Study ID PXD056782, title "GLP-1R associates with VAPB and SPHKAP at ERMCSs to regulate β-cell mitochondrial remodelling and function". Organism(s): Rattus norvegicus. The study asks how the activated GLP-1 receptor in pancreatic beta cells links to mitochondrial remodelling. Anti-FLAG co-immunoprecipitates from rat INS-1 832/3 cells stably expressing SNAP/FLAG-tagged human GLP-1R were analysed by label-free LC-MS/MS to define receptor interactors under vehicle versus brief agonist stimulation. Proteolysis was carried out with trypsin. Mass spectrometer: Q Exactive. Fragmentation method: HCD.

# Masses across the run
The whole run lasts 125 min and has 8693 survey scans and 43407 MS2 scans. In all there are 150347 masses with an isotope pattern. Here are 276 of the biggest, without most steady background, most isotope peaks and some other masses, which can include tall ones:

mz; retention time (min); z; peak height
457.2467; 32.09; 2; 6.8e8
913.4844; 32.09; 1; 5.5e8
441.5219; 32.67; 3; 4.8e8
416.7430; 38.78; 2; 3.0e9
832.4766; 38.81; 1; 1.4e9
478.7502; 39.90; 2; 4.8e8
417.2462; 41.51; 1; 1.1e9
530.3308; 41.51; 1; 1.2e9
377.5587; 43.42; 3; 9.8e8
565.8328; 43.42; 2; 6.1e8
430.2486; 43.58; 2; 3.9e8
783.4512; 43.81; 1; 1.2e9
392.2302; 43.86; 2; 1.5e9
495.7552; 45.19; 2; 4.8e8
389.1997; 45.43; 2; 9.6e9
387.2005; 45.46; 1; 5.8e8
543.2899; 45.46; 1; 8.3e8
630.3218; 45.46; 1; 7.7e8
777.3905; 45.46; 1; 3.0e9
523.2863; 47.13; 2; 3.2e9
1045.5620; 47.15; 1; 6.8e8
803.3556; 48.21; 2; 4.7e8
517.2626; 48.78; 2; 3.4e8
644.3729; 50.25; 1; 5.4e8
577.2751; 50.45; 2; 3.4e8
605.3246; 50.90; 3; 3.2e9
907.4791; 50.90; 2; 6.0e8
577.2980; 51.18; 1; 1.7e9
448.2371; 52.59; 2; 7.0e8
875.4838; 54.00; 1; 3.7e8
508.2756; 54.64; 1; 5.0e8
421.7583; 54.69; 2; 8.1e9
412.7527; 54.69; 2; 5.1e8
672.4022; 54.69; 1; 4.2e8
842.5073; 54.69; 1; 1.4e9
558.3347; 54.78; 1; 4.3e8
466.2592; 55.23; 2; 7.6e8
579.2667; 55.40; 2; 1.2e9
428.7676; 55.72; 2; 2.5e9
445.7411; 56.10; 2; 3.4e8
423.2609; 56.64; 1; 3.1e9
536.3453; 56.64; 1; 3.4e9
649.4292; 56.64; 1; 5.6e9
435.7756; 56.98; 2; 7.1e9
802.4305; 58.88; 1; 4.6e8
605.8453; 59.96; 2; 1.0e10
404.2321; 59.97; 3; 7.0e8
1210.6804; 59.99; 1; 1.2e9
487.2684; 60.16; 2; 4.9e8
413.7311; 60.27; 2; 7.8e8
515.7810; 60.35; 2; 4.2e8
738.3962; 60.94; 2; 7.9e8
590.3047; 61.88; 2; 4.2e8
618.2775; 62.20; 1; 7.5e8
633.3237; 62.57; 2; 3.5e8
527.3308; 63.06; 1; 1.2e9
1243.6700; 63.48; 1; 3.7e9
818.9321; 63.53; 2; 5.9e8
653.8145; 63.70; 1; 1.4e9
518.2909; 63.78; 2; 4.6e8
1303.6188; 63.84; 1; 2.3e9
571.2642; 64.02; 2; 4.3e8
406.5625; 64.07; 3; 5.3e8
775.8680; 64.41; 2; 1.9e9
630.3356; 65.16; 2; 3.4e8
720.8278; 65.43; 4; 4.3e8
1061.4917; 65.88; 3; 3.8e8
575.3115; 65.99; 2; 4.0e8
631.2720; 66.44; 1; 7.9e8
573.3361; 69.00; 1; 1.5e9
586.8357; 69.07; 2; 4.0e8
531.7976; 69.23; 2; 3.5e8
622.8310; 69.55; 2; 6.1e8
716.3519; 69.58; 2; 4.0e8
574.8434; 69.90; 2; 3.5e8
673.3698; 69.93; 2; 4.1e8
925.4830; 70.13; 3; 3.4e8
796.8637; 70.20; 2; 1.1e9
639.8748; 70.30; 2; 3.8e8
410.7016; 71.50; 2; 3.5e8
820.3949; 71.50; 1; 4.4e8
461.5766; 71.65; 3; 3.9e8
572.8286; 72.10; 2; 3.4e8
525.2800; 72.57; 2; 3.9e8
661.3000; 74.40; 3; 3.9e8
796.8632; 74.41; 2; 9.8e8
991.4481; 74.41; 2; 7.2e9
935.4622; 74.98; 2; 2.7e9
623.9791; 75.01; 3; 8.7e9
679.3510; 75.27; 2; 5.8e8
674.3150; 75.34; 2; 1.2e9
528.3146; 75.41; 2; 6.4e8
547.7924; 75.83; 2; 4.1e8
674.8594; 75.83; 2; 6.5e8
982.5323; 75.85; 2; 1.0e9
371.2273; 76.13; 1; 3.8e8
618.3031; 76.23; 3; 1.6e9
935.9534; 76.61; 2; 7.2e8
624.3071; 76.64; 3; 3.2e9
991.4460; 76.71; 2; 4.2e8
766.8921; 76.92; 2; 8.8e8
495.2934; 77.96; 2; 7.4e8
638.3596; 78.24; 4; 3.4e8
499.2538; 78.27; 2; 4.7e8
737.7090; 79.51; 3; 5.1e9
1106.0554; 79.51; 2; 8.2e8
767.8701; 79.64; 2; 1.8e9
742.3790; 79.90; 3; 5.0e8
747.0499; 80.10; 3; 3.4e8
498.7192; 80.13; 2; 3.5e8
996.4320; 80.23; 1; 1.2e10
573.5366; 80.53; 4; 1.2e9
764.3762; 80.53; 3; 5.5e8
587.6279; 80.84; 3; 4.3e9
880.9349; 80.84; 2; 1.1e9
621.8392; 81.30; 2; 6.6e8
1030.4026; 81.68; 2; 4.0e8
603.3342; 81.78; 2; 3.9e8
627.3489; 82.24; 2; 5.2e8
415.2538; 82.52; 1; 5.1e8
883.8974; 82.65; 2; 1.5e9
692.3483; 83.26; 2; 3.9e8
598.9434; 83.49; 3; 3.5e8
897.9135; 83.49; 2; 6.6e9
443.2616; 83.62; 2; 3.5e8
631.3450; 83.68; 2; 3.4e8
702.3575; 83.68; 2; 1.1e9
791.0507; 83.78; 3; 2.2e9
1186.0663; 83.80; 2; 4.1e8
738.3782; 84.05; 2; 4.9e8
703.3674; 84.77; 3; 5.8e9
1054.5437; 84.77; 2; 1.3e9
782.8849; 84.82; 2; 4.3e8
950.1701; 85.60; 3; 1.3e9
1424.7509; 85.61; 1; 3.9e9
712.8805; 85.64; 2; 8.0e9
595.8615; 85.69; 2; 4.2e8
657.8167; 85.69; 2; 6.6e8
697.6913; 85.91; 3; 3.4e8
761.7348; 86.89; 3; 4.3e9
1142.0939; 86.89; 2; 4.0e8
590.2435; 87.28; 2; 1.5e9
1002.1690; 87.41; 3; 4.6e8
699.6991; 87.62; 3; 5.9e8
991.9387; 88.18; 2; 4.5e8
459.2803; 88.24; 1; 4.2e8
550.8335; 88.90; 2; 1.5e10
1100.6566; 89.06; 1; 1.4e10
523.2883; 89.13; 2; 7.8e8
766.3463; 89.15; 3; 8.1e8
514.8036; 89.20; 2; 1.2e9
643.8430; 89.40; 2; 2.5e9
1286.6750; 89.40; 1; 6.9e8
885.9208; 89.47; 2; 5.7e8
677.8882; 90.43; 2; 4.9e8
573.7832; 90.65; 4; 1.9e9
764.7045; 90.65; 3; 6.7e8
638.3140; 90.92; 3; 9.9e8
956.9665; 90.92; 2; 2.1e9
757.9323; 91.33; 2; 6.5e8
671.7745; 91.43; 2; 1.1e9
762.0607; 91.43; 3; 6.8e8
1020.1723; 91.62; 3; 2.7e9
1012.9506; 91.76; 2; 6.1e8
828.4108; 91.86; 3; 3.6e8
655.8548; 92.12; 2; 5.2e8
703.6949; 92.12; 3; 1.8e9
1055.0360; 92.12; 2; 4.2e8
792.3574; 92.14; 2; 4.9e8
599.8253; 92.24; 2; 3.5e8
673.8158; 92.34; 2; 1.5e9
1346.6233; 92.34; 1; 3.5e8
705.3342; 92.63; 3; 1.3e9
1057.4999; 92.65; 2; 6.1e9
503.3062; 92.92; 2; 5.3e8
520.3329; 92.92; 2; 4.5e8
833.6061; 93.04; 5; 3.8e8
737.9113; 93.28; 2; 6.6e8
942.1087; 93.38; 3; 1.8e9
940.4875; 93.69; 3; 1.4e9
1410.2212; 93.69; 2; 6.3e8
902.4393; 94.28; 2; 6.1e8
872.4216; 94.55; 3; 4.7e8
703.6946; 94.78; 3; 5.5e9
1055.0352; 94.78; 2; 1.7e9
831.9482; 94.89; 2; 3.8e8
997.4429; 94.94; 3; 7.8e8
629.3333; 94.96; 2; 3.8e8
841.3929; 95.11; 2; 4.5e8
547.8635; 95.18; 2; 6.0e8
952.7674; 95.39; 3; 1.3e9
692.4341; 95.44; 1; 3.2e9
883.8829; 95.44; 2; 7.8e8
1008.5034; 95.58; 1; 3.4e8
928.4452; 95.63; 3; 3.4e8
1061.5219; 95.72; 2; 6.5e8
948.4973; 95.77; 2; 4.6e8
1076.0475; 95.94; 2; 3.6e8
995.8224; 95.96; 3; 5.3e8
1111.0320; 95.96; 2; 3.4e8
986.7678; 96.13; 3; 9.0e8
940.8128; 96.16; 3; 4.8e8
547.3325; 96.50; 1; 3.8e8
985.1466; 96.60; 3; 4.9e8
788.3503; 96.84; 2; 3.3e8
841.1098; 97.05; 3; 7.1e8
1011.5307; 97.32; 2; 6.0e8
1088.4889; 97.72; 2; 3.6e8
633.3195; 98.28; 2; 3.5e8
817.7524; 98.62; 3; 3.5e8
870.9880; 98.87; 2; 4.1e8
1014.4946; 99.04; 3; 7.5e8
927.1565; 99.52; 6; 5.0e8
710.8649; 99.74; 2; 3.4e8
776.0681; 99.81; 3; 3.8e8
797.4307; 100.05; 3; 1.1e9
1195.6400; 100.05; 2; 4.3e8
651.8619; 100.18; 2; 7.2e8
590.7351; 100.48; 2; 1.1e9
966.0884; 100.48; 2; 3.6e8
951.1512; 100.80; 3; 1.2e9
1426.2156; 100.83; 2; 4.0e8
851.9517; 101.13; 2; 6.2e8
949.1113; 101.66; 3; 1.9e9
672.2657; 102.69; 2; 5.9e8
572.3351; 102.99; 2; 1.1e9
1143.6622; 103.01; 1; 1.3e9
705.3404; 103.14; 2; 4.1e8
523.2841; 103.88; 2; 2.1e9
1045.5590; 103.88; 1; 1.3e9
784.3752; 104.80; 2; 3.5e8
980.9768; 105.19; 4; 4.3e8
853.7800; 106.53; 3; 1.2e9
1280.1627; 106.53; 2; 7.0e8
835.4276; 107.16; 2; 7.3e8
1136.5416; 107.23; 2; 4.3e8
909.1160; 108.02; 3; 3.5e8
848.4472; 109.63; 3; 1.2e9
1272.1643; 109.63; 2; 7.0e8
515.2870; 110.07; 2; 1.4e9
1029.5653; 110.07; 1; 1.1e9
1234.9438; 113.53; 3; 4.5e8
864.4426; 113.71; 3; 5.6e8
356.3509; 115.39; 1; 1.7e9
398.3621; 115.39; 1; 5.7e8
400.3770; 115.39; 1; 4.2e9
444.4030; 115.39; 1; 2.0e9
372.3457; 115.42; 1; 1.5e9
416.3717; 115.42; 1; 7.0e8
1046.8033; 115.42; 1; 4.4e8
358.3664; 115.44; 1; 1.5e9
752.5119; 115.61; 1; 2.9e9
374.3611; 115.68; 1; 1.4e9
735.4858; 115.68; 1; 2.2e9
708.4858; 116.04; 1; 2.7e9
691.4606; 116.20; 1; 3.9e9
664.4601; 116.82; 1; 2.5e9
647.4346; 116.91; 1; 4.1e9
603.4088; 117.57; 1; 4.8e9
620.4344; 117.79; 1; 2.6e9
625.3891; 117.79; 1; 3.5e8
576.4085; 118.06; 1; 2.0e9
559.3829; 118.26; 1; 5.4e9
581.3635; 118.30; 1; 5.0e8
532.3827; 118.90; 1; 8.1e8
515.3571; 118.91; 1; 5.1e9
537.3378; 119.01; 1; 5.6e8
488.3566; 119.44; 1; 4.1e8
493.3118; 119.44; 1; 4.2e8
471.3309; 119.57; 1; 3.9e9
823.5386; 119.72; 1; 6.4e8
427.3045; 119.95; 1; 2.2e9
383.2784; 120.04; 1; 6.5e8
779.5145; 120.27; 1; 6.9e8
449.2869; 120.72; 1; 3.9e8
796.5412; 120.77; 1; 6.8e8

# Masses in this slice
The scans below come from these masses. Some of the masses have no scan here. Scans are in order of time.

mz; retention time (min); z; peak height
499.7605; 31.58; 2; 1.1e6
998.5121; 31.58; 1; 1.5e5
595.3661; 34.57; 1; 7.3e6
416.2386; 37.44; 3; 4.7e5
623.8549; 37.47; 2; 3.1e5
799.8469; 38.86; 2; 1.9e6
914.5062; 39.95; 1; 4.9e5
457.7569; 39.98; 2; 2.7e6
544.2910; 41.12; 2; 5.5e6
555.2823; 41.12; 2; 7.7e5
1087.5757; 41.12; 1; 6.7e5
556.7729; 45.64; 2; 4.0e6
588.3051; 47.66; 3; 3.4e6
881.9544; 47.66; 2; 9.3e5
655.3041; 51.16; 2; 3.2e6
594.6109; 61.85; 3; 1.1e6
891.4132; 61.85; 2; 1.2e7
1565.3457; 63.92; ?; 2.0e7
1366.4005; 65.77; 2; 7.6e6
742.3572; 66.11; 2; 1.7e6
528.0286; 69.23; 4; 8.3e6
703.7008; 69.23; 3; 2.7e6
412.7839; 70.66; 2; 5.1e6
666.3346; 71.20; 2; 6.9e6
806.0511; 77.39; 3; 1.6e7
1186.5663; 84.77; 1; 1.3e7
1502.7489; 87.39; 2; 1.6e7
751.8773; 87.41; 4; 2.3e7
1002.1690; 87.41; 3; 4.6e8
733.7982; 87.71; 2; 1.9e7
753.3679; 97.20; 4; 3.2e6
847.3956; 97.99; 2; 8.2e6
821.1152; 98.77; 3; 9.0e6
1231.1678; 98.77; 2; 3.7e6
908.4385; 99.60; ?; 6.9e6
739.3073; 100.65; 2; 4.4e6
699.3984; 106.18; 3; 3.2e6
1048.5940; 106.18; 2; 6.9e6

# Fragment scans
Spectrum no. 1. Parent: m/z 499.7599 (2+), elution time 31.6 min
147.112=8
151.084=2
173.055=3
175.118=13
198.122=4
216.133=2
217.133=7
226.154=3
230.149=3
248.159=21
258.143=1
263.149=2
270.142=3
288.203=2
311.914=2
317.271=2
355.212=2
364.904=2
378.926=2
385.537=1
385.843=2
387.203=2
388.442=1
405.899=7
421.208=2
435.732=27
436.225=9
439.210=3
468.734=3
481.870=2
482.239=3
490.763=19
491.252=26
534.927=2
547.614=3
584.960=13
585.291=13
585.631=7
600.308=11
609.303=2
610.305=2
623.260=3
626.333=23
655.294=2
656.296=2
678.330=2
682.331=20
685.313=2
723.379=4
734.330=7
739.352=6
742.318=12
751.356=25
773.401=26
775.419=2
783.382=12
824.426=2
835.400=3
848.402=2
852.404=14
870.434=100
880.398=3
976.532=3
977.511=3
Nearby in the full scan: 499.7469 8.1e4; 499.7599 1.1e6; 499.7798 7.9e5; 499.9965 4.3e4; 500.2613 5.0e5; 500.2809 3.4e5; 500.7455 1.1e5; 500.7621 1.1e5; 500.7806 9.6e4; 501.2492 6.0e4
Best candidate: KSTPLSDTK + a sodium ion in place of a proton (+21.982 Da) (site open) - 0.90
Identified fragments: 751.356 b7, 248.159 y2, 682.331 y6, 852.404 b8, 783.382 y7, 147.112 y1, 734.330 b7-17, 198.122 b2-18, 230.149 y2-18, 216.133 b2

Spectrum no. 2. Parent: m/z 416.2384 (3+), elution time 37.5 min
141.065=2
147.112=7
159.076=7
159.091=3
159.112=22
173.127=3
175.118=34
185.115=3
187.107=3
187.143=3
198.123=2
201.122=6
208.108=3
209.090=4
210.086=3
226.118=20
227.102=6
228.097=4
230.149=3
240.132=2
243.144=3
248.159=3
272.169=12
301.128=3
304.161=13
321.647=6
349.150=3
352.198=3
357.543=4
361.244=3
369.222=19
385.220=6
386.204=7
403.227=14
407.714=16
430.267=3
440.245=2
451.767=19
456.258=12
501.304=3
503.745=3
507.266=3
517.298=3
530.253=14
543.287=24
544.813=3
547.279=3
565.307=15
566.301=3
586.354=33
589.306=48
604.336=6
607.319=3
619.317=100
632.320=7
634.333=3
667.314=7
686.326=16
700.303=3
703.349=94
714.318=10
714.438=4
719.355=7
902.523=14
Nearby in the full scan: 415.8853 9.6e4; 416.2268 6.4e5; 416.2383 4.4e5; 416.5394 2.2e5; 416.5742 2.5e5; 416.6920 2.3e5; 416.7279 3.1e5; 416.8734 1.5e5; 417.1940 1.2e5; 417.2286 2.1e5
Best candidate: GTSVSTKPQLTK - 0.90
Identified fragments: 586.354 y5, 451.767 y8(2+), 902.523 y8, 147.112 y1, 159.076 b2, 228.097 b3-18, 248.159 y2, 501.304 y9(2+), 230.149 y2-18, 544.813 y10(2+), 361.244 y3, 141.065 b2-18

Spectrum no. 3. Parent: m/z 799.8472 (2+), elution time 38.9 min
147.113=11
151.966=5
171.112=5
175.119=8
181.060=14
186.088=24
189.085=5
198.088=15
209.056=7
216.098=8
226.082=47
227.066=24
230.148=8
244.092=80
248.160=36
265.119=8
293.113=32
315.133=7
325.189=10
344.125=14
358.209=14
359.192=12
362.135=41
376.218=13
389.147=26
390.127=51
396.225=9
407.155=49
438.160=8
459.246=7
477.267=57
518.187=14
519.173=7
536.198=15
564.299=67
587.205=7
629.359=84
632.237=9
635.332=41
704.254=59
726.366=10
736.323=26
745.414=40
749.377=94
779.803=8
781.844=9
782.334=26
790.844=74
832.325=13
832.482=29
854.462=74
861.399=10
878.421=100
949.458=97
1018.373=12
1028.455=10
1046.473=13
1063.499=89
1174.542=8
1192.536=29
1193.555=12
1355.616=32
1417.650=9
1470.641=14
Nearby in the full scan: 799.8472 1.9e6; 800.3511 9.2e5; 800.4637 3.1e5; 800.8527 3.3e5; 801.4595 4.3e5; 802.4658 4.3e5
Best candidate: QDYENAENASTQTK - 0.99
Identified fragments: 878.421 y8, 949.458 y9, 749.377 y7, 1063.499 y10, 244.092 b2, 790.844 p-18(2+), 564.299 y5, 704.254 b6-17, 477.267 y4, 390.127 b3-17, 407.155 b3, 226.082 b2-18, 635.332 y6, 248.160 y2, 293.113 int(YE), 1355.616 y12, 1192.536 y11, 389.147 b3-18, 227.066 b2-17, 186.088 int(NA), 536.198 b4, 358.209 y3-18, 1470.641 y13, 518.187 b4-18, 376.218 y3, 1046.473 y10-17, 1018.373 b9-17, 359.192 y3-17, 147.113 y1, 861.399 y8-17, 230.148 y2-18, 1174.542 y11-18, 216.098 a2, 265.119 int(YE-28), 519.173 b4-17

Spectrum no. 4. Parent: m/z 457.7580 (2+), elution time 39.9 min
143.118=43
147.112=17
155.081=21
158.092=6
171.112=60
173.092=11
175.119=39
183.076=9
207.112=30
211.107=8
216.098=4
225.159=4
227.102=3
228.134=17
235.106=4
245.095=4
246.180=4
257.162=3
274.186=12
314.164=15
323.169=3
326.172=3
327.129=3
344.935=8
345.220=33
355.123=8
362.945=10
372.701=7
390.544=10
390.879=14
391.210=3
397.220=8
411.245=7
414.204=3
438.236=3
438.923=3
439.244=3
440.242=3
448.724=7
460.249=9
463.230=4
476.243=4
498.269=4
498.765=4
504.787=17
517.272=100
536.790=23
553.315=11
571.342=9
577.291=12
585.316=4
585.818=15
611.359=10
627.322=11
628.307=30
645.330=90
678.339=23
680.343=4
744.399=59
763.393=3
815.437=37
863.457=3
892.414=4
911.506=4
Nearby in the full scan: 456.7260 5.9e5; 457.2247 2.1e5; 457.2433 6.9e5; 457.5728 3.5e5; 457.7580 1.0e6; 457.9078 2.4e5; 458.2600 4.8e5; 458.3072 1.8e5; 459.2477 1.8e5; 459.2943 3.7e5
Best candidate: VAVQGDAVR - 0.99
Identified fragments: 517.272 y5, 645.330 y6, 171.112 b2, 744.399 y7, 143.118 a2, 175.119 y1, 815.437 y8, 345.220 y3, 628.307 y6-17, 228.134 int(VQ), 314.164 y6-18(2+), 274.186 y2, 627.322 y6-18, 460.249 y4, 372.701 y7(2+), 158.092 y1-17, 257.162 y2-17, 323.169 y6(2+), 438.236 b5-17

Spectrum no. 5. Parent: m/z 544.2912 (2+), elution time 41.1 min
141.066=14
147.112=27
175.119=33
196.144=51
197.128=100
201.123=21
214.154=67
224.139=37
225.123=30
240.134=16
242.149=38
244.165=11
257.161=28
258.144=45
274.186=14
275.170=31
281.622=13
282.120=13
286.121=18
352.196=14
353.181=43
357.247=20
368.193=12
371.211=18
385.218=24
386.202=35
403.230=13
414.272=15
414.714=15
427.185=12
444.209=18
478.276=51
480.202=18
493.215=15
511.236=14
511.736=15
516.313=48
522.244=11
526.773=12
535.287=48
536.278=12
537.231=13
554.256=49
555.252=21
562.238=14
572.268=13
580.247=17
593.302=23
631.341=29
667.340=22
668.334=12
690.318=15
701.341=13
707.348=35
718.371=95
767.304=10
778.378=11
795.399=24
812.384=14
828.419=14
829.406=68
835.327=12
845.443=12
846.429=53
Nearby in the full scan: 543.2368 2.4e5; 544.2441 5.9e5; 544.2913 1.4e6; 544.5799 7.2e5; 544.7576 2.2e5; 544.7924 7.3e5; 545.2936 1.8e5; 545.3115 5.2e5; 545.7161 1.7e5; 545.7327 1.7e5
Best candidate: QLQSDLQQK - 0.99
Identified fragments: 718.371 y6, 829.406 y7-17, 214.154 a2, 846.429 y7, 554.256 b5-18, 516.313 y4, 535.287 p-18(2+), 258.144 y2-17, 353.181 b3-17, 242.149 b2, 224.139 b2-18, 386.202 y3-17, 275.170 y2, 225.123 b2-17, 631.341 y5, 257.161 y2-18, 147.112 y1, 795.399 b7-18, 385.218 y3-18, 667.340 b6-18, 444.209 int(LQSD), 414.714 y7-18(2+), 828.419 y7-18, 352.196 b3-18, 572.268 b5, 701.341 y6-17, 403.230 y3
Apparently also in the isolation window: HSGPNSADSANDGFVR, charge 3, m/z 544.25; its peaks: 175.119 y1, 274.186 y2, 282.120 b3, 478.276 y4, 493.215 b5, 580.247 b6, 593.302 y5, 707.348 y6, 778.378 y7

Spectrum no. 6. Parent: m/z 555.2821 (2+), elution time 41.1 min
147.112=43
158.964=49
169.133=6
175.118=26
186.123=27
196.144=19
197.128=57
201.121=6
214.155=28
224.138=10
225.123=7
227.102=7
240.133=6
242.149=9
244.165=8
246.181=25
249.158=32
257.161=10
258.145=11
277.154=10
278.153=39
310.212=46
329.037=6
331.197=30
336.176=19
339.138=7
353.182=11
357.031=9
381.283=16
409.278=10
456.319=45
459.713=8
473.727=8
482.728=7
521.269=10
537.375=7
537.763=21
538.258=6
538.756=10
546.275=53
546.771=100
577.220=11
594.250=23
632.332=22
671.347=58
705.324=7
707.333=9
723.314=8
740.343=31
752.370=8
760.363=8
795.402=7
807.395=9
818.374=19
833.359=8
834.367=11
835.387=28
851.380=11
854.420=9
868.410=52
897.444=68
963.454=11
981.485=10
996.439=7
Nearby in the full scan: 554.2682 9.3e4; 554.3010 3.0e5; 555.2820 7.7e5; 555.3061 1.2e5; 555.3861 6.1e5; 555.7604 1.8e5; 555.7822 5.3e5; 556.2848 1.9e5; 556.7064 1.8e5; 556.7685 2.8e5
Compared with scan 5, this peptide measures about 21.98 Da heavier. The peaks in common include that scan's b2 and y1. Moved by the same mass: that scan's b5 to 594.250, y6 to 740.343, y7 to 868.410.
Best candidate: QLQSDLQQK, carrying a sodium ion in place of a proton (+21.982 Da) at an undetermined site - 0.90
Identified fragments: 546.771 p-17(2+), 546.275 p-18(2+), 868.410 y7, 147.112 y1, 740.343 y6, 214.155 a2, 835.387 b7, 594.250 b5, 818.374 b7-17, 577.220 b5-17, 851.380 y7-17, 353.182 b3-17, 963.454 b8, 258.145 y2-17, 257.161 y2-18, 981.485 y8, 224.138 b2-18, 242.149 b2, 807.395 a7, 707.333 b6, 723.314 y6-17, 225.123 b2-17

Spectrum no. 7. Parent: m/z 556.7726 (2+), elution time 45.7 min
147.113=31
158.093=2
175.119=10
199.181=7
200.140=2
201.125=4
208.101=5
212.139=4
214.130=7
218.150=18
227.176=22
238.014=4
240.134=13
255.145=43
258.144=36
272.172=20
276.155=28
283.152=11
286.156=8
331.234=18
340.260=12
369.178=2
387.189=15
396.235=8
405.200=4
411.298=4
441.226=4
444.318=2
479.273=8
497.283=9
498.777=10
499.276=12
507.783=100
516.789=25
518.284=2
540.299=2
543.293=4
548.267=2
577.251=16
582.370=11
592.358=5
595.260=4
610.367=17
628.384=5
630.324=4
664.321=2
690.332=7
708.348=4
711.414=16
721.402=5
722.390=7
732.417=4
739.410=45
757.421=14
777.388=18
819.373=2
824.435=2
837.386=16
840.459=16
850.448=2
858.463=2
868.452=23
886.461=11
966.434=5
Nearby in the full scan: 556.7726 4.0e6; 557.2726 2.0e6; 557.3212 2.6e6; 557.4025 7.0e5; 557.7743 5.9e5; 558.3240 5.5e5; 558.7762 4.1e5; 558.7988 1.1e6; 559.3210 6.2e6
Best candidate: RGS(+79.97)LTLEEK - 0.99
Identified fragments: 507.783 p-98(2+), 739.410 b7-98, 258.144 y2-18, 147.113 y1, 276.155 y2, 868.452 b8-98, 610.367 b6-98, 837.386 b7, 577.251 b5-18, 387.189 y3-18, 283.152 b3-98, 497.283 b5-98, 396.235 b4-98, 690.332 b6-18, 214.130 b2, 966.434 b8, 405.200 y3, 732.417 y6, 708.348 b6, 595.260 b5, 548.267 p-17(2+), 858.463 y8-98, 819.373 b7-18, 518.284 y4

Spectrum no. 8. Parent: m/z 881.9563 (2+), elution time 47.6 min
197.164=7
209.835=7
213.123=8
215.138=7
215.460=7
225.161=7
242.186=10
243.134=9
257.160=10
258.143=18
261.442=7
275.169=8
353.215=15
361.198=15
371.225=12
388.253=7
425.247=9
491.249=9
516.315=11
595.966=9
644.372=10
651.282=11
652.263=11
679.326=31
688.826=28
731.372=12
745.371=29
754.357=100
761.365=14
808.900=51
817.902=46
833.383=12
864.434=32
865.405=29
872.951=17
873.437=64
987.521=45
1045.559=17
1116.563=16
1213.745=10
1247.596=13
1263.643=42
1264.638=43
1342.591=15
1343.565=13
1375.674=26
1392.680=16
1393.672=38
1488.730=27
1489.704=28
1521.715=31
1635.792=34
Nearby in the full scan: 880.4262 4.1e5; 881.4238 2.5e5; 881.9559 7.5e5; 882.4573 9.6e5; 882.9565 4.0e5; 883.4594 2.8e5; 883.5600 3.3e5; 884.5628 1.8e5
Best candidate: KLEEFEGEREQLQK - 0.99
Identified fragments: 873.437 p-17(2+), 808.900 b13(2+), 817.902 y13(2+), 987.521 y8, 1264.638 y10 M+1, 1263.643 y10, 1521.715 y12, 679.326 b11-18(2+), 1488.730 b12, 1375.674 b11, 258.143 y2-17, 872.951 p-18(2+), 1392.680 y11, 1116.563 y9, 353.215 b3-18, 761.365 y12(2+), 1247.596 b10, 371.225 b3, 516.315 y4, 257.160 y2-18, 242.186 b2, 243.134 int(LE), 275.169 y2, 225.161 b2-17, 388.253 y3, 215.138 int(LE-28)

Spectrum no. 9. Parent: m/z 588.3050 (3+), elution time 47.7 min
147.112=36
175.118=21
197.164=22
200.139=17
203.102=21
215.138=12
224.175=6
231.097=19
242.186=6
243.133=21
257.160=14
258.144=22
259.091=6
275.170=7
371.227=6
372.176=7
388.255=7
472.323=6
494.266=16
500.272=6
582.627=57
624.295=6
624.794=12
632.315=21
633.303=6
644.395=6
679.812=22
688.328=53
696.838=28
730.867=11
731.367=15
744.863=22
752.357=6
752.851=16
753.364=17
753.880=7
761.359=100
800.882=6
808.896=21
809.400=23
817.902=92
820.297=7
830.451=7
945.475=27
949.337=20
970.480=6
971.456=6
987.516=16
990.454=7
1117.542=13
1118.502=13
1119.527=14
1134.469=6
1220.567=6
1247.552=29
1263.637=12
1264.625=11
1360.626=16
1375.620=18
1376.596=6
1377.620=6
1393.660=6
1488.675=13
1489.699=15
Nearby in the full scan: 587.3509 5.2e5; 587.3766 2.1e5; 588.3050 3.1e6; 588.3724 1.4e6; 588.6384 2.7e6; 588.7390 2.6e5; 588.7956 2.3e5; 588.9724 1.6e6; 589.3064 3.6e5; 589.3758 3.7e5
The same neutral mass as scan 8, in a different charge state and at about the same time. Recurring here: that scan's b3, b13(2+), y2, y3, y8, y10, y12(2+) and y13(2+).
Best candidate: KLEEFEGEREQLQK - 0.99
Identified fragments: 761.359 y12(2+), 817.902 y13(2+), 582.627 p-17(3+), 688.328 b11(2+), 147.112 y1, 696.838 y11(2+), 809.400 y13-17(2+), 679.812 b11-17(2+), 744.863 b12(2+), 258.144 y2-17, 632.315 y10(2+), 808.896 b13(2+), 243.133 int(LE), 231.097 int(EE-28), 987.516 y8, 494.266 y8(2+), 752.851 y12-17(2+), 257.160 y2-18, 215.138 int(LE-28), 1263.637 y10, 275.170 y2, 388.255 y3, 372.176 int(LEE), 224.175 b2-18, 371.227 b3, 259.091 int(EE), 242.186 b2, 500.272 b4, 970.480 y8-17, 752.357 y12-18(2+), 624.295 b10(2+)

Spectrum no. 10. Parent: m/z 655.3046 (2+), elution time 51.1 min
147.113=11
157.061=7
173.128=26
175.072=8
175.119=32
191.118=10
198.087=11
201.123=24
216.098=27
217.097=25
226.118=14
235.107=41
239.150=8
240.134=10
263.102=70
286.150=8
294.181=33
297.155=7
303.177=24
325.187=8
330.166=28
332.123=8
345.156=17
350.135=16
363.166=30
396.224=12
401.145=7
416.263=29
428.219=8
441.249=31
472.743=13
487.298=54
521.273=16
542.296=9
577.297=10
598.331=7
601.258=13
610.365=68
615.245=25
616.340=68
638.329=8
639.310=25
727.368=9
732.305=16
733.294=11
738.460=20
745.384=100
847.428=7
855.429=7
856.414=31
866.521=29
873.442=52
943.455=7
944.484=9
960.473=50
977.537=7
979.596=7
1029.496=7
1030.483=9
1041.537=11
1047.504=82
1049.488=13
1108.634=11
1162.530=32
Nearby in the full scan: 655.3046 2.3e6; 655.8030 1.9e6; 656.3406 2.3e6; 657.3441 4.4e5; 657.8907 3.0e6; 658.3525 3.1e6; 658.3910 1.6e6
Best candidate: FDSSQEEALQR - 0.99
Identified fragments: 745.384 y6, 1047.504 y9, 263.102 b2, 616.340 y5, 487.298 y4, 873.442 y7, 960.473 y8, 235.107 a2, 1162.530 y10, 175.119 y1, 856.414 y7-17, 416.263 y3, 216.098 int(SQ), 303.177 y2, 350.135 b3, 198.087 int(SQ-18), 727.368 y6-18, 1030.483 y9-17, 286.150 y2-17, 428.219 y7-18(2+), 175.072 int(SS), 332.123 b3-18, 855.429 y7-18, 1029.496 y9-18, 598.331 y5-18, 943.455 y8-17, 157.061 int(SS-18)

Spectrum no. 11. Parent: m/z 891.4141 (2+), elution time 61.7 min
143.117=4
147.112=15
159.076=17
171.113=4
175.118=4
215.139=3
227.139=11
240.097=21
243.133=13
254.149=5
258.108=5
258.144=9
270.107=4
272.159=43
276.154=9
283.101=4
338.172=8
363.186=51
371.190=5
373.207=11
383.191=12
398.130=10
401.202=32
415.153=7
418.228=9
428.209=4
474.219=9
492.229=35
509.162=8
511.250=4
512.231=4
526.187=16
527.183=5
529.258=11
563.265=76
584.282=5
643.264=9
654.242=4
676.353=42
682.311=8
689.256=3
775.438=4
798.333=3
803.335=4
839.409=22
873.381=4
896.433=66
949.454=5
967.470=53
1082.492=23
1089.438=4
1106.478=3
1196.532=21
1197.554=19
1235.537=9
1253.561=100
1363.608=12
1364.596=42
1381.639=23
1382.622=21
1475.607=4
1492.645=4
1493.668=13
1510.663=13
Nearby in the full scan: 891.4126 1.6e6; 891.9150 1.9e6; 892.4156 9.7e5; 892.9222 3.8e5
Best candidate: TGLEQGNDAGYLAESEK - 0.99
Identified fragments: 1253.561 y12, 563.265 y5, 896.433 y8, 967.470 y9, 363.186 y3, 272.159 b3, 1364.596 y13-17, 676.353 y6, 492.229 y4, 401.202 b4, 1082.492 y10, 839.409 y7, 1196.532 y11, 240.097 int(EQ-18), 159.076 b2, 147.112 y1, 1510.663 y14, 243.133 int(LE), 1363.608 y13-18, 383.191 b4-18, 373.207 a4, 529.258 b5, 258.144 y2-18, 276.154 y2, 474.219 y4-18, 682.311 b7-18, 415.153 int(QGND), 258.108 int(EQ), 949.454 y9-18, 371.190 int(LEQ), 254.149 b3-18, 512.231 b5-17, 143.117 int(GL-28), 1089.438 b11-17, 428.209 int(GLEQ), 171.113 int(GL), 511.250 b5-18, 1492.645 y14-18, 1106.478 b11, 215.139 int(LE-28)

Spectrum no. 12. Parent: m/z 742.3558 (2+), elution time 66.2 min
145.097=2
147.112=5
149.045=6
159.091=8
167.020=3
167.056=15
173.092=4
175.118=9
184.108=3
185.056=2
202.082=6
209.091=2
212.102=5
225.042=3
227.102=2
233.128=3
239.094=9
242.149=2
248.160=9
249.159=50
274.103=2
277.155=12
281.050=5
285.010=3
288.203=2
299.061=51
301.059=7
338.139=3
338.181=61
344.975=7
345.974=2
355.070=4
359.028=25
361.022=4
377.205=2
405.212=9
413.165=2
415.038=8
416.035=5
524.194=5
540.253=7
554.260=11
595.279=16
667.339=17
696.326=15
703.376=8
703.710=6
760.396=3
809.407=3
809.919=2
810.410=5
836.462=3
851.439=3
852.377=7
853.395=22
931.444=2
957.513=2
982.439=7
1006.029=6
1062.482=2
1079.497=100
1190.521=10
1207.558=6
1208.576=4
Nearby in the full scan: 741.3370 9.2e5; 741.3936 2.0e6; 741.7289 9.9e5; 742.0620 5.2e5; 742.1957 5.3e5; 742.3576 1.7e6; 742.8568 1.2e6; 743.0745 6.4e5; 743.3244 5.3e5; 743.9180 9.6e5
Best candidate: YIQPEGEITDYR - 0.99
Identified fragments: 1079.497 y9, 338.181 y2, 249.159 a2, 853.395 y7, 667.339 y5, 595.279 y10-18(2+), 277.155 b2, 554.260 y4, 1190.521 y10-17, 405.212 b3, 175.118 y1, 540.253 y9(2+), 982.439 y8, 1207.558 y10, 1062.482 y9-17, 242.149 int(IQ), 209.091 int(PE-18), 413.165 int(PEGE), 227.102 int(PE)

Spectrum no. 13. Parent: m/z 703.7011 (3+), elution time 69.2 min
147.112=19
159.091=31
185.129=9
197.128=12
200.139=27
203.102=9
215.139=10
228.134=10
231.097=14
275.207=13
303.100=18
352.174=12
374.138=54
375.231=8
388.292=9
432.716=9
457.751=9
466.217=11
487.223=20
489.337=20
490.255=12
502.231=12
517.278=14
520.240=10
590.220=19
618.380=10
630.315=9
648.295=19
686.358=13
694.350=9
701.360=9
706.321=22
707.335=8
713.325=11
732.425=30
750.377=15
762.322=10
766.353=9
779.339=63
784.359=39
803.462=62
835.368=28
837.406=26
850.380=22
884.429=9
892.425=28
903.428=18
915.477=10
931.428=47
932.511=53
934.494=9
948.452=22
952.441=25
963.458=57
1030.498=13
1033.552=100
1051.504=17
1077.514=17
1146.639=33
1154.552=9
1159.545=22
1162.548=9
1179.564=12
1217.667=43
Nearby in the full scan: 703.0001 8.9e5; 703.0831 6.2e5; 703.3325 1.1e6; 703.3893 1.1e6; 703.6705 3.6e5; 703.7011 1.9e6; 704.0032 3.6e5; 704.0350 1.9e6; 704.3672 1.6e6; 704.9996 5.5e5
Best candidate: FDKEQMIALTEANETLKK - 0.99
Identified fragments: 1033.552 y9, 779.339 b6, 803.462 y7, 963.458 b8, 932.511 y8, 1217.667 y11, 1146.639 y10, 732.425 y6, 892.425 b7, 489.337 y4, 147.112 y1, 648.295 b5, 231.097 int(TE), 517.278 y9(2+), 275.207 y2, 502.231 b4-18, 197.128 int(LT-18), 618.380 y5, 215.139 int(LT), 762.322 b6-17, 915.477 y8-17, 520.240 b4, 185.129 int(IA), 457.751 y8-18(2+), 203.102 int(TE-28), 388.292 y3
Apparently also in the isolation window: NIQVDSPYDISR, charge 2, m/z 703.85; its peaks: 228.134 b2, 750.377 y6, 837.406 y7, 952.441 y8, 1051.504 y9, 1179.564 y10

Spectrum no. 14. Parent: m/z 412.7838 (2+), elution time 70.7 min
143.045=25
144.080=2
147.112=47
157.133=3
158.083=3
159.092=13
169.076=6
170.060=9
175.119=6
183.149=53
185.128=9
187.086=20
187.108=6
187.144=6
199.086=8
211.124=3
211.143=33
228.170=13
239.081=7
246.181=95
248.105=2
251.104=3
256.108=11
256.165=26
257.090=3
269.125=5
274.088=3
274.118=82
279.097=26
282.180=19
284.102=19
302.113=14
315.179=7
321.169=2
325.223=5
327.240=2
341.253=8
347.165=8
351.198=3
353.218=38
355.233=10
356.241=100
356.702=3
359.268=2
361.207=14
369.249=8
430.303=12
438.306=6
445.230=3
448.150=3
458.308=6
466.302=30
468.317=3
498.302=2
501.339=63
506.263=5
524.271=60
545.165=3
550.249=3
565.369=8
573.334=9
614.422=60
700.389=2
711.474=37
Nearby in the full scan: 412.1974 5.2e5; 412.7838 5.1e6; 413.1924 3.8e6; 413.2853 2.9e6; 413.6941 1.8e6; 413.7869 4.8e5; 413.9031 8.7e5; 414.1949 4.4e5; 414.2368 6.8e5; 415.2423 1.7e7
Best candidate: LPLAAIVK - 0.99
Identified fragments: 356.241 y7(2+), 246.181 y2, 501.339 y5, 614.422 y6, 183.149 a2, 147.112 y1, 353.218 int(PLAA), 711.474 y7, 211.143 b2, 466.302 b5, 256.165 int(LAA), 282.180 int(PLA), 228.170 y2-18, 430.303 y4, 355.233 int(AAIV), 185.128 int(LA), 369.249 int(LAAI), 565.369 int(PLAAIV), 341.253 y3-18, 438.306 a5, 157.133 int(LA-28), 359.268 y3

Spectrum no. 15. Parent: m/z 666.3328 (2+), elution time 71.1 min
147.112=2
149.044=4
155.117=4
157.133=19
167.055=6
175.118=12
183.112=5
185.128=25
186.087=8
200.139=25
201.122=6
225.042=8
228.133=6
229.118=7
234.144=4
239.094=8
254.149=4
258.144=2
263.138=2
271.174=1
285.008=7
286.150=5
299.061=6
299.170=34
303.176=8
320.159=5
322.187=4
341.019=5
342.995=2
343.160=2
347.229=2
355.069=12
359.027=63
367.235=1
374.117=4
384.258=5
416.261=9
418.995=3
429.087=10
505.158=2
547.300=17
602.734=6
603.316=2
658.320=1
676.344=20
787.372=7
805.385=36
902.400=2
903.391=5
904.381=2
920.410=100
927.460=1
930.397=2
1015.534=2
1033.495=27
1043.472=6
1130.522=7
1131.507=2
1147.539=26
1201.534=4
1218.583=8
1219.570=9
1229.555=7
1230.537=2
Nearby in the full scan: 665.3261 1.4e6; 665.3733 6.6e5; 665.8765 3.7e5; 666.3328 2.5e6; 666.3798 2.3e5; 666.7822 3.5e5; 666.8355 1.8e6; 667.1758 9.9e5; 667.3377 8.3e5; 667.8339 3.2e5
Best candidate: LANIDEEMLQR - 0.99
Identified fragments: 920.410 y7, 805.385 y6, 299.170 b3, 1033.495 y8, 1147.539 y9, 185.128 b2, 200.139 int(NI-28), 676.344 y5, 157.133 a2, 547.300 y4, 175.118 y1, 416.261 y3, 303.176 y2, 186.087 int(AN), 1218.583 y10, 229.118 int(ID), 787.372 y6-18, 1130.522 y9-17, 201.122 int(ID-28), 228.133 int(NI), 286.150 y2-17, 903.391 y7-17, 374.117 int(DEE), 902.400 y7-18, 343.160 int(NID), 505.158 int(DEEM), 271.174 a3

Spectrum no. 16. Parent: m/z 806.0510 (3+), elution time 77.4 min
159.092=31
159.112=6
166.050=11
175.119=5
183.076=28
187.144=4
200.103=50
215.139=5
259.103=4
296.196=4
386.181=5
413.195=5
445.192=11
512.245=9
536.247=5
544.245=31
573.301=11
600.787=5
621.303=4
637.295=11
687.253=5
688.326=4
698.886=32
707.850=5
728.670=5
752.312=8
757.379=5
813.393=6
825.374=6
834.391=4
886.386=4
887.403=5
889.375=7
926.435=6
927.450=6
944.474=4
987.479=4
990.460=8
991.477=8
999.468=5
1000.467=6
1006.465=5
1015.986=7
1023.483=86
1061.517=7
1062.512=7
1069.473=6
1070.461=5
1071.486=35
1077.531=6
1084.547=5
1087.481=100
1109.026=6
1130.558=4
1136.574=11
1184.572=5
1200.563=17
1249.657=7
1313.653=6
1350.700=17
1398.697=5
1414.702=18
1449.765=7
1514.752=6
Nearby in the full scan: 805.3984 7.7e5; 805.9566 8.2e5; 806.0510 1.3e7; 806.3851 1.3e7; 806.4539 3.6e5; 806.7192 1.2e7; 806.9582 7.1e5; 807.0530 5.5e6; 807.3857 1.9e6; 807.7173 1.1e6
Best candidate: AQWGSNMQVTLIPTHDSEVM(+15.99)R - 0.99
Identified fragments: 1087.481 y9, 1023.483 y9-64, 200.103 b2, 159.092 immonium W, 544.245 y9(2+), 183.076 b2-17, 1414.702 y12, 1200.563 y10, 1350.700 y12-64, 637.295 y5, 1136.574 y10-64, 445.192 y7(2+), 573.301 y5-64, 512.245 y9-64(2+), 752.312 y6, 889.375 y7, 1249.657 y11-64, 1449.765 y13-64, 1015.986 y18(2+), 1313.653 y11, 1069.473 y9-18, 1109.026 y19(2+), 926.435 y8-64, 215.139 int(TL), 757.379 y13(2+), 600.787 y10(2+), 707.850 y12(2+), 175.119 y1, 386.181 b3, 413.195 y7-64(2+), 1070.461 y9-17, 688.326 y6-64, 187.144 int(TL-28), 259.103 int(GSN), 987.479 y17(2+)

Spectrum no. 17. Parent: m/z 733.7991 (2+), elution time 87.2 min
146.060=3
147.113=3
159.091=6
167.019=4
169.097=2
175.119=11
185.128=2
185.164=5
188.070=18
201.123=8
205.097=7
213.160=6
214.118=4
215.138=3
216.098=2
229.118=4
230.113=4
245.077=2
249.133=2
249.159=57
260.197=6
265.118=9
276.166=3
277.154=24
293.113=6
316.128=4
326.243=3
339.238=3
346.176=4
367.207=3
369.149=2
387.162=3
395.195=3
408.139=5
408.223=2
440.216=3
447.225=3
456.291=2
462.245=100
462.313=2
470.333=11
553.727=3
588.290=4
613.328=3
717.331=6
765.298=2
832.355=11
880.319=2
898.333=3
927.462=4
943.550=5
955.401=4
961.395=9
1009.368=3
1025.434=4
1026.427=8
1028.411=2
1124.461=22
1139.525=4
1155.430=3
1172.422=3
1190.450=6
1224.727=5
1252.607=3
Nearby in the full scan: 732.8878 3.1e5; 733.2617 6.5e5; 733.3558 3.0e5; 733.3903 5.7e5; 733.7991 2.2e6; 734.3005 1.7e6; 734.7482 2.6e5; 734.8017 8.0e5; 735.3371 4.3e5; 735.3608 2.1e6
Best candidate: YLYEDEGC(+31.99)WTR - 0.75; alternatively YLYEDEGCW(+31.99)TR - 0.10
These differ only in where the modification sits.
Identified fragments, taking the likeliest candidate: 462.245 y3, 249.159 a2, 277.154 b2, 175.119 y1, 265.118 int(YE-28), 293.113 int(YE), 159.091 immonium W, 1190.450 y9, 408.139 int(YED), 1172.422 y9-18, 1009.368 y8-18, 898.333 y7, 440.216 b3, 276.166 y2, 245.077 int(ED), 765.298 y6-18, 880.319 y7-18

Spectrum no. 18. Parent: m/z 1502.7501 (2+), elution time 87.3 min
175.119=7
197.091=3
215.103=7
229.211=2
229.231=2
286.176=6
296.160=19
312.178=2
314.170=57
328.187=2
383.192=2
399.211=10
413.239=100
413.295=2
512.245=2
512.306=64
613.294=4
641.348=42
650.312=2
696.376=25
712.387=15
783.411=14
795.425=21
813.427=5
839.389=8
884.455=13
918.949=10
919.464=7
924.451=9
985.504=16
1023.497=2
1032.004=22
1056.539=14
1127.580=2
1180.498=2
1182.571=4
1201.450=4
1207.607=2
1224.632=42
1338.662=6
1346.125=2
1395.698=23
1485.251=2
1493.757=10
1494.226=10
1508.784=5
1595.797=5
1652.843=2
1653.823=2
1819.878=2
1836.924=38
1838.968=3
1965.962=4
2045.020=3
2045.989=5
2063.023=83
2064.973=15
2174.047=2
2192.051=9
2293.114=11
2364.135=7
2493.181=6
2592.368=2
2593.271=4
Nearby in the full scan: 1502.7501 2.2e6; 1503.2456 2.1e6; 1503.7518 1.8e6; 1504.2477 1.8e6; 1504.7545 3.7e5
Best candidate: (+42.01)-ATVVVEATEPEPSGSIGNPAATTSPSLSHR - 0.99
Identified fragments: 413.239 b4, 2063.023 y21, 512.306 b5, 314.170 b3, 1224.632 y12, 641.348 b6, 1836.924 y19, 696.376 y6, 1395.698 y14, 1032.004 y21(2+), 795.425 b8-18, 296.160 b3-18, 985.504 y9, 712.387 b7, 1056.539 y10, 783.411 y7, 884.455 y8, 2293.114 y23, 1494.226 p-17(2+), 399.211 y3, 2192.051 y22, 2364.135 y24, 215.103 b2, 175.119 y1, 2493.181 b26, 1338.662 y13, 286.176 a3, 813.427 b8, 2045.989 y21-17, 1508.784 y15, 1595.797 y16, 1182.571 y24(2+), 1965.962 y20, 197.091 b2-18, 2045.020 y21-18, 1652.843 y17, 312.178 y2, 1207.607 y12-17, 1819.878 y19-17, 328.187 int(VVE), 1023.497 y21-17(2+), 2174.047 y22-18, 1127.580 y11

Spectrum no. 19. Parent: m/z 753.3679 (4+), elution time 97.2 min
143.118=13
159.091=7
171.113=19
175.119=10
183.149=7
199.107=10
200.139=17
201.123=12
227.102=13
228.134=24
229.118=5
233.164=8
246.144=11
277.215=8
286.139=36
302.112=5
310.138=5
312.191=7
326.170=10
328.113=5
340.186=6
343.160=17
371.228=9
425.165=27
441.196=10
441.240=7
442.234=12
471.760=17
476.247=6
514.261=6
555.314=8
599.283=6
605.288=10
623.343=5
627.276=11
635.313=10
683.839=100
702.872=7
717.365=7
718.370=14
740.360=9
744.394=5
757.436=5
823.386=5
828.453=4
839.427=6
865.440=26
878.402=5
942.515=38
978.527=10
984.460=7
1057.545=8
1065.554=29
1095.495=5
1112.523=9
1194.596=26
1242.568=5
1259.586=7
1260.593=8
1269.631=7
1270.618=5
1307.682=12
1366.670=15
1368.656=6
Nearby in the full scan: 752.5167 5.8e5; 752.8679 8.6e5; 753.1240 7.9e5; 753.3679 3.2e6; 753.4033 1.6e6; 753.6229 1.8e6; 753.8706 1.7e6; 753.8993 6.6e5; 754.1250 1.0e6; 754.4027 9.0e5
Best candidate: GLDIPEVDWIVQ(+0.98)YDPPDDPKEYIHR - 0.50; alternatively GLDIPEVDWIVQYDPPDDPKEYIHR as its M+1 isotope - 0.20
Either deamidation, or the instrument picked a heavier isotope.
Identified fragments, taking the likeliest candidate: 683.839 y11(2+), 942.515 y7, 286.139 b3, 425.165 int(DPPD), 171.113 b2, 471.760 y7(2+), 143.118 a2, 627.276 int(PEVDW), 441.196 int(PEVD), 326.170 int(DIP), 635.313 y10(2+), 175.119 y1, 740.360 int(PEVDWI), 1057.545 y8, 159.091 immonium W, 1269.631 y10, 717.365 y5, 514.261 int(VDWI), 340.186 int(IPE), 310.138 int(DPP), 878.402 y14-18(2+), 328.113 int(PDD)

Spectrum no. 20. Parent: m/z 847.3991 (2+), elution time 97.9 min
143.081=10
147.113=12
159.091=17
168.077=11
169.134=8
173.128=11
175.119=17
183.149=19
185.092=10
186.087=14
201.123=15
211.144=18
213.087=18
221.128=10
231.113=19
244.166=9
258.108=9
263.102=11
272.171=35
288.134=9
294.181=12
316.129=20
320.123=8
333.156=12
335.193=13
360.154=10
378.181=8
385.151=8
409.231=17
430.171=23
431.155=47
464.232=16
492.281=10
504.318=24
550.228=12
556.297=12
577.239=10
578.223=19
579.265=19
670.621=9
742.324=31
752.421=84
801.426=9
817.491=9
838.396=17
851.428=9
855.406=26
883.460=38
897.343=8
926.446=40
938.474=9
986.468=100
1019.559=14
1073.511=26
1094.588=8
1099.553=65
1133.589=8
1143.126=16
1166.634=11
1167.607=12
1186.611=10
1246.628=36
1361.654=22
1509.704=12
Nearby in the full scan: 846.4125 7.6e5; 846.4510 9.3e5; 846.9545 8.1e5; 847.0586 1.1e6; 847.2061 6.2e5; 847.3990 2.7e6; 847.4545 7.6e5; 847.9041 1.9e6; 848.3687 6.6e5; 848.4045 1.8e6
Best candidate: QGFDFLCMPVFHPR - 0.99
Identified fragments: 986.468 y8, 752.421 y6, 1099.553 y9, 431.155 b4-17, 883.460 y7, 1246.628 y10, 272.171 y2, 430.171 b4-18, 1361.654 y11, 316.129 b3-17, 578.223 b5-17, 175.119 y1, 838.396 p-18(2+), 409.231 y3, 186.087 b2, 556.297 y4, 333.156 b3, 168.077 b2-18, 263.102 int(FD), 577.239 b5-18, 320.123 int(GFD)

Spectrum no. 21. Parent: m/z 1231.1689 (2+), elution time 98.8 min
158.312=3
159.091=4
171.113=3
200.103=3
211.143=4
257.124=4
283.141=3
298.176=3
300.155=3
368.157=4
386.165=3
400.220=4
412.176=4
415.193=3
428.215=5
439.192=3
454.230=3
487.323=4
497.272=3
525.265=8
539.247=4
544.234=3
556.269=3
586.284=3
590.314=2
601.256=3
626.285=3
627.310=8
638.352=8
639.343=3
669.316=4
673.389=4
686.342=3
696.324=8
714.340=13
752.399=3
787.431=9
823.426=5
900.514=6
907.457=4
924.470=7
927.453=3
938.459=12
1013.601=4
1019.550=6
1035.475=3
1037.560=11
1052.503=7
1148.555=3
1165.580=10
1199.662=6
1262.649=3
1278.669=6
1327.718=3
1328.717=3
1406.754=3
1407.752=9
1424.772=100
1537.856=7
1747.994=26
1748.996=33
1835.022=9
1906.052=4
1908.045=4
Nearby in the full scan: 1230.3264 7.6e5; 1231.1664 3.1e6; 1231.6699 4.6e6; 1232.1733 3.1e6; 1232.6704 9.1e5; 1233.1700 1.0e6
Best candidate: GIEGAQASPLIPGAGEIINADNIIK - 0.99
Identified fragments: 1424.772 y14, 1748.996 y17 M+1, 1747.994 y17, 714.340 b8, 1037.560 b11, 1407.752 y14-17, 787.431 y7, 1835.022 y18, 525.265 int(PGAGEI), 627.310 b7, 696.324 b8-18, 1537.856 y15, 924.470 b10, 1019.550 b11-18, 1199.662 y11, 900.514 y8, 428.215 b5, 211.143 int(PL), 400.220 a5, 673.389 y6, 539.247 b6-17, 487.323 y4, 1906.052 y19, 1013.601 y9, 907.457 b10-17, 257.124 int(GAQ), 298.176 int(SPL), 556.269 b6, 386.165 int(EGAQ), 200.103 int(AQ), 686.342 a8, 1328.717 y13 M+1, 300.155 b3, 1327.718 y13, 283.141 int(PGAG), 1406.754 y14-18, 171.113 b2

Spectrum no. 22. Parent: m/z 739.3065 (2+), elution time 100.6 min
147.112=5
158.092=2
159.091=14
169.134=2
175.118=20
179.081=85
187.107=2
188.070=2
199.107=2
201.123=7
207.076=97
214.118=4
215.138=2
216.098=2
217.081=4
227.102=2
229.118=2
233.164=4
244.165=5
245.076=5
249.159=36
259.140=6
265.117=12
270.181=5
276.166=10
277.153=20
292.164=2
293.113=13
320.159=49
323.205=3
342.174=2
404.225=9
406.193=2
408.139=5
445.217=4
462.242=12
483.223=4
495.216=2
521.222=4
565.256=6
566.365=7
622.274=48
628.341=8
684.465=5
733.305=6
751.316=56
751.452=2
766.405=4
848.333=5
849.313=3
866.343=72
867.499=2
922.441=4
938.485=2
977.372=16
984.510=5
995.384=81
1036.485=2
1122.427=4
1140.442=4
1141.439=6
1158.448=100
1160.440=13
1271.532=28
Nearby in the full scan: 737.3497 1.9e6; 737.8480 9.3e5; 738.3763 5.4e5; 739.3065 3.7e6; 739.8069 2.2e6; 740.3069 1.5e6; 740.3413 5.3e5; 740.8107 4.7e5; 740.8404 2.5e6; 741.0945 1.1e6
Best candidate: (+43.01)-YLYEDEGCWTR - 0.90
Identified fragments: 1158.448 y9, 207.076 b1, 179.081 a1, 995.384 y8, 866.343 y7, 751.316 y6, 320.159 b2, 622.274 y5, 249.159 int(LY-28), 1271.532 y10, 175.118 y1, 277.153 int(LY), 977.372 y8-18, 159.091 immonium W, 293.113 int(YE), 462.242 y3, 265.117 int(YE-28), 276.166 y2, 565.256 y4, 259.140 y2-17, 733.305 y6-18, 245.076 int(ED), 408.139 int(YED), 848.333 y7-18, 521.222 int(LYED), 1140.442 y9-18, 445.217 y3-17, 483.223 b3, 217.081 int(ED-28), 849.313 y7-17, 406.193 int(LYE), 292.164 a2, 158.092 y1-17

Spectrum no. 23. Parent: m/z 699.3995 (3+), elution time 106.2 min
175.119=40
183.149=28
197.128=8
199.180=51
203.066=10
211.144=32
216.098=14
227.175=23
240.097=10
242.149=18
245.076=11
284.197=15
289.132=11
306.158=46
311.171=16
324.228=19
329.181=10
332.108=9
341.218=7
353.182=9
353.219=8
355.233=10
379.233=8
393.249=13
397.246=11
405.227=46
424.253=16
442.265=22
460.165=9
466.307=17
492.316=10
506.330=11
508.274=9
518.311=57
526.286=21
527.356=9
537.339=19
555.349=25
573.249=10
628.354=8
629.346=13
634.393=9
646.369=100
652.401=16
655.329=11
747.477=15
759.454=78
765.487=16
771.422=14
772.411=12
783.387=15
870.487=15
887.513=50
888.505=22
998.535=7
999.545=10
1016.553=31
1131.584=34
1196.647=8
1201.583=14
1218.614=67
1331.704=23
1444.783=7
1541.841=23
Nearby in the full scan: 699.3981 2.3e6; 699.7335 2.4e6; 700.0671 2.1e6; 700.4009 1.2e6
Best candidate: LLGASLPLLSDEQLQLVMR - 0.99
Identified fragments: 646.369 y5, 759.454 y6, 1218.614 y10, 518.311 y4, 199.180 a2, 887.513 y7, 405.227 y3, 306.158 y2, 175.119 y1, 1131.584 y9, 211.144 int(LP), 1016.553 y8, 183.149 int(LP-28), 555.349 b6, 1331.704 y11, 227.175 b2, 1541.841 y13, 442.265 b5, 526.286 int(PLLSD), 537.339 b6-18, 324.228 int(LPL), 242.149 int(QL), 424.253 b5-18, 652.401 b7, 765.487 b8, 870.487 y7-17, 747.477 b8-18, 284.197 b3, 216.098 int(GAS), 1201.583 y10-17, 771.422 y13(2+), 629.346 y5-17, 289.132 y2-17, 245.076 int(DE), 655.329 int(PLLSDE), 355.233 b4, 203.066 int(SD), 329.181 int(LGAS), 332.108 int(SDE), 460.165 int(SDEQ), 634.393 b7-18, 527.356 a6, 1444.783 y12, 341.218 int(QLV), 998.535 y8-18

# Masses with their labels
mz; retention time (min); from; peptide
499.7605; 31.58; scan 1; KSTPLSDTK, carrying a sodium ion in place of a proton (+21.982 Da) at an undetermined site
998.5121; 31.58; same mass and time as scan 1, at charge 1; KSTPLSDTK, carrying a sodium ion in place of a proton (+21.982 Da) at an undetermined site
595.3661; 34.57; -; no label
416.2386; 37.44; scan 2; GTSVSTKPQLTK
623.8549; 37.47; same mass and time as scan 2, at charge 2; GTSVSTKPQLTK
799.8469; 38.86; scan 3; QDYENAENASTQTK
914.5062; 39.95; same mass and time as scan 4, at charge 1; VAVQGDAVR
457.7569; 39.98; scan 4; VAVQGDAVR
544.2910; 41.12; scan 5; QLQSDLQQK
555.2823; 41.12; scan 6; QLQSDLQQK + a sodium ion in place of a proton (+21.982 Da) (site open)
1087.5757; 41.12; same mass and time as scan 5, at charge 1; QLQSDLQQK
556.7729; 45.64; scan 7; RGS(+79.97)LTLEEK
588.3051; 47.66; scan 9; KLEEFEGEREQLQK
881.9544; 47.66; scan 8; KLEEFEGEREQLQK
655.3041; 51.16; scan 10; FDSSQEEALQR
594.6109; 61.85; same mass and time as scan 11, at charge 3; TGLEQGNDAGYLAESEK
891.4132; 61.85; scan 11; TGLEQGNDAGYLAESEK
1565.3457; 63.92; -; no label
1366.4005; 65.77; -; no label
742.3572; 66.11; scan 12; YIQPEGEITDYR
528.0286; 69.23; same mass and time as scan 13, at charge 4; FDKEQMIALTEANETLKK
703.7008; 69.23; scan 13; FDKEQMIALTEANETLKK
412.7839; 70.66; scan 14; LPLAAIVK
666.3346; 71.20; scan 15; LANIDEEMLQR
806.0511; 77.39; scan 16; AQWGSNMQVTLIPTHDSEVM(+15.99)R
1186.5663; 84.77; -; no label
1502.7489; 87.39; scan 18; (+42.01)-ATVVVEATEPEPSGSIGNPAATTSPSLSHR
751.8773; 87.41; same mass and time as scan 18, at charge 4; (+42.01)-ATVVVEATEPEPSGSIGNPAATTSPSLSHR
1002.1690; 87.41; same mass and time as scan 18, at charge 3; (+42.01)-ATVVVEATEPEPSGSIGNPAATTSPSLSHR
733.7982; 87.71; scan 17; YLYEDEGC(+31.99)WTR (site uncertain)
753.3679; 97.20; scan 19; GLDIPEVDWIVQ(+0.98)YDPPDDPKEYIHR (only a guess)
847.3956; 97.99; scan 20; QGFDFLCMPVFHPR
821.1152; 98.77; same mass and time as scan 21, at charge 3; GIEGAQASPLIPGAGEIINADNIIK
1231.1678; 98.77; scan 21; GIEGAQASPLIPGAGEIINADNIIK
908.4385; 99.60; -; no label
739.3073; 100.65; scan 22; (+43.01)-YLYEDEGCWTR
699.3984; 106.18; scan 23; LLGASLPLLSDEQLQLVMR
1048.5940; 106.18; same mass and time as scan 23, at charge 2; LLGASLPLLSDEQLQLVMR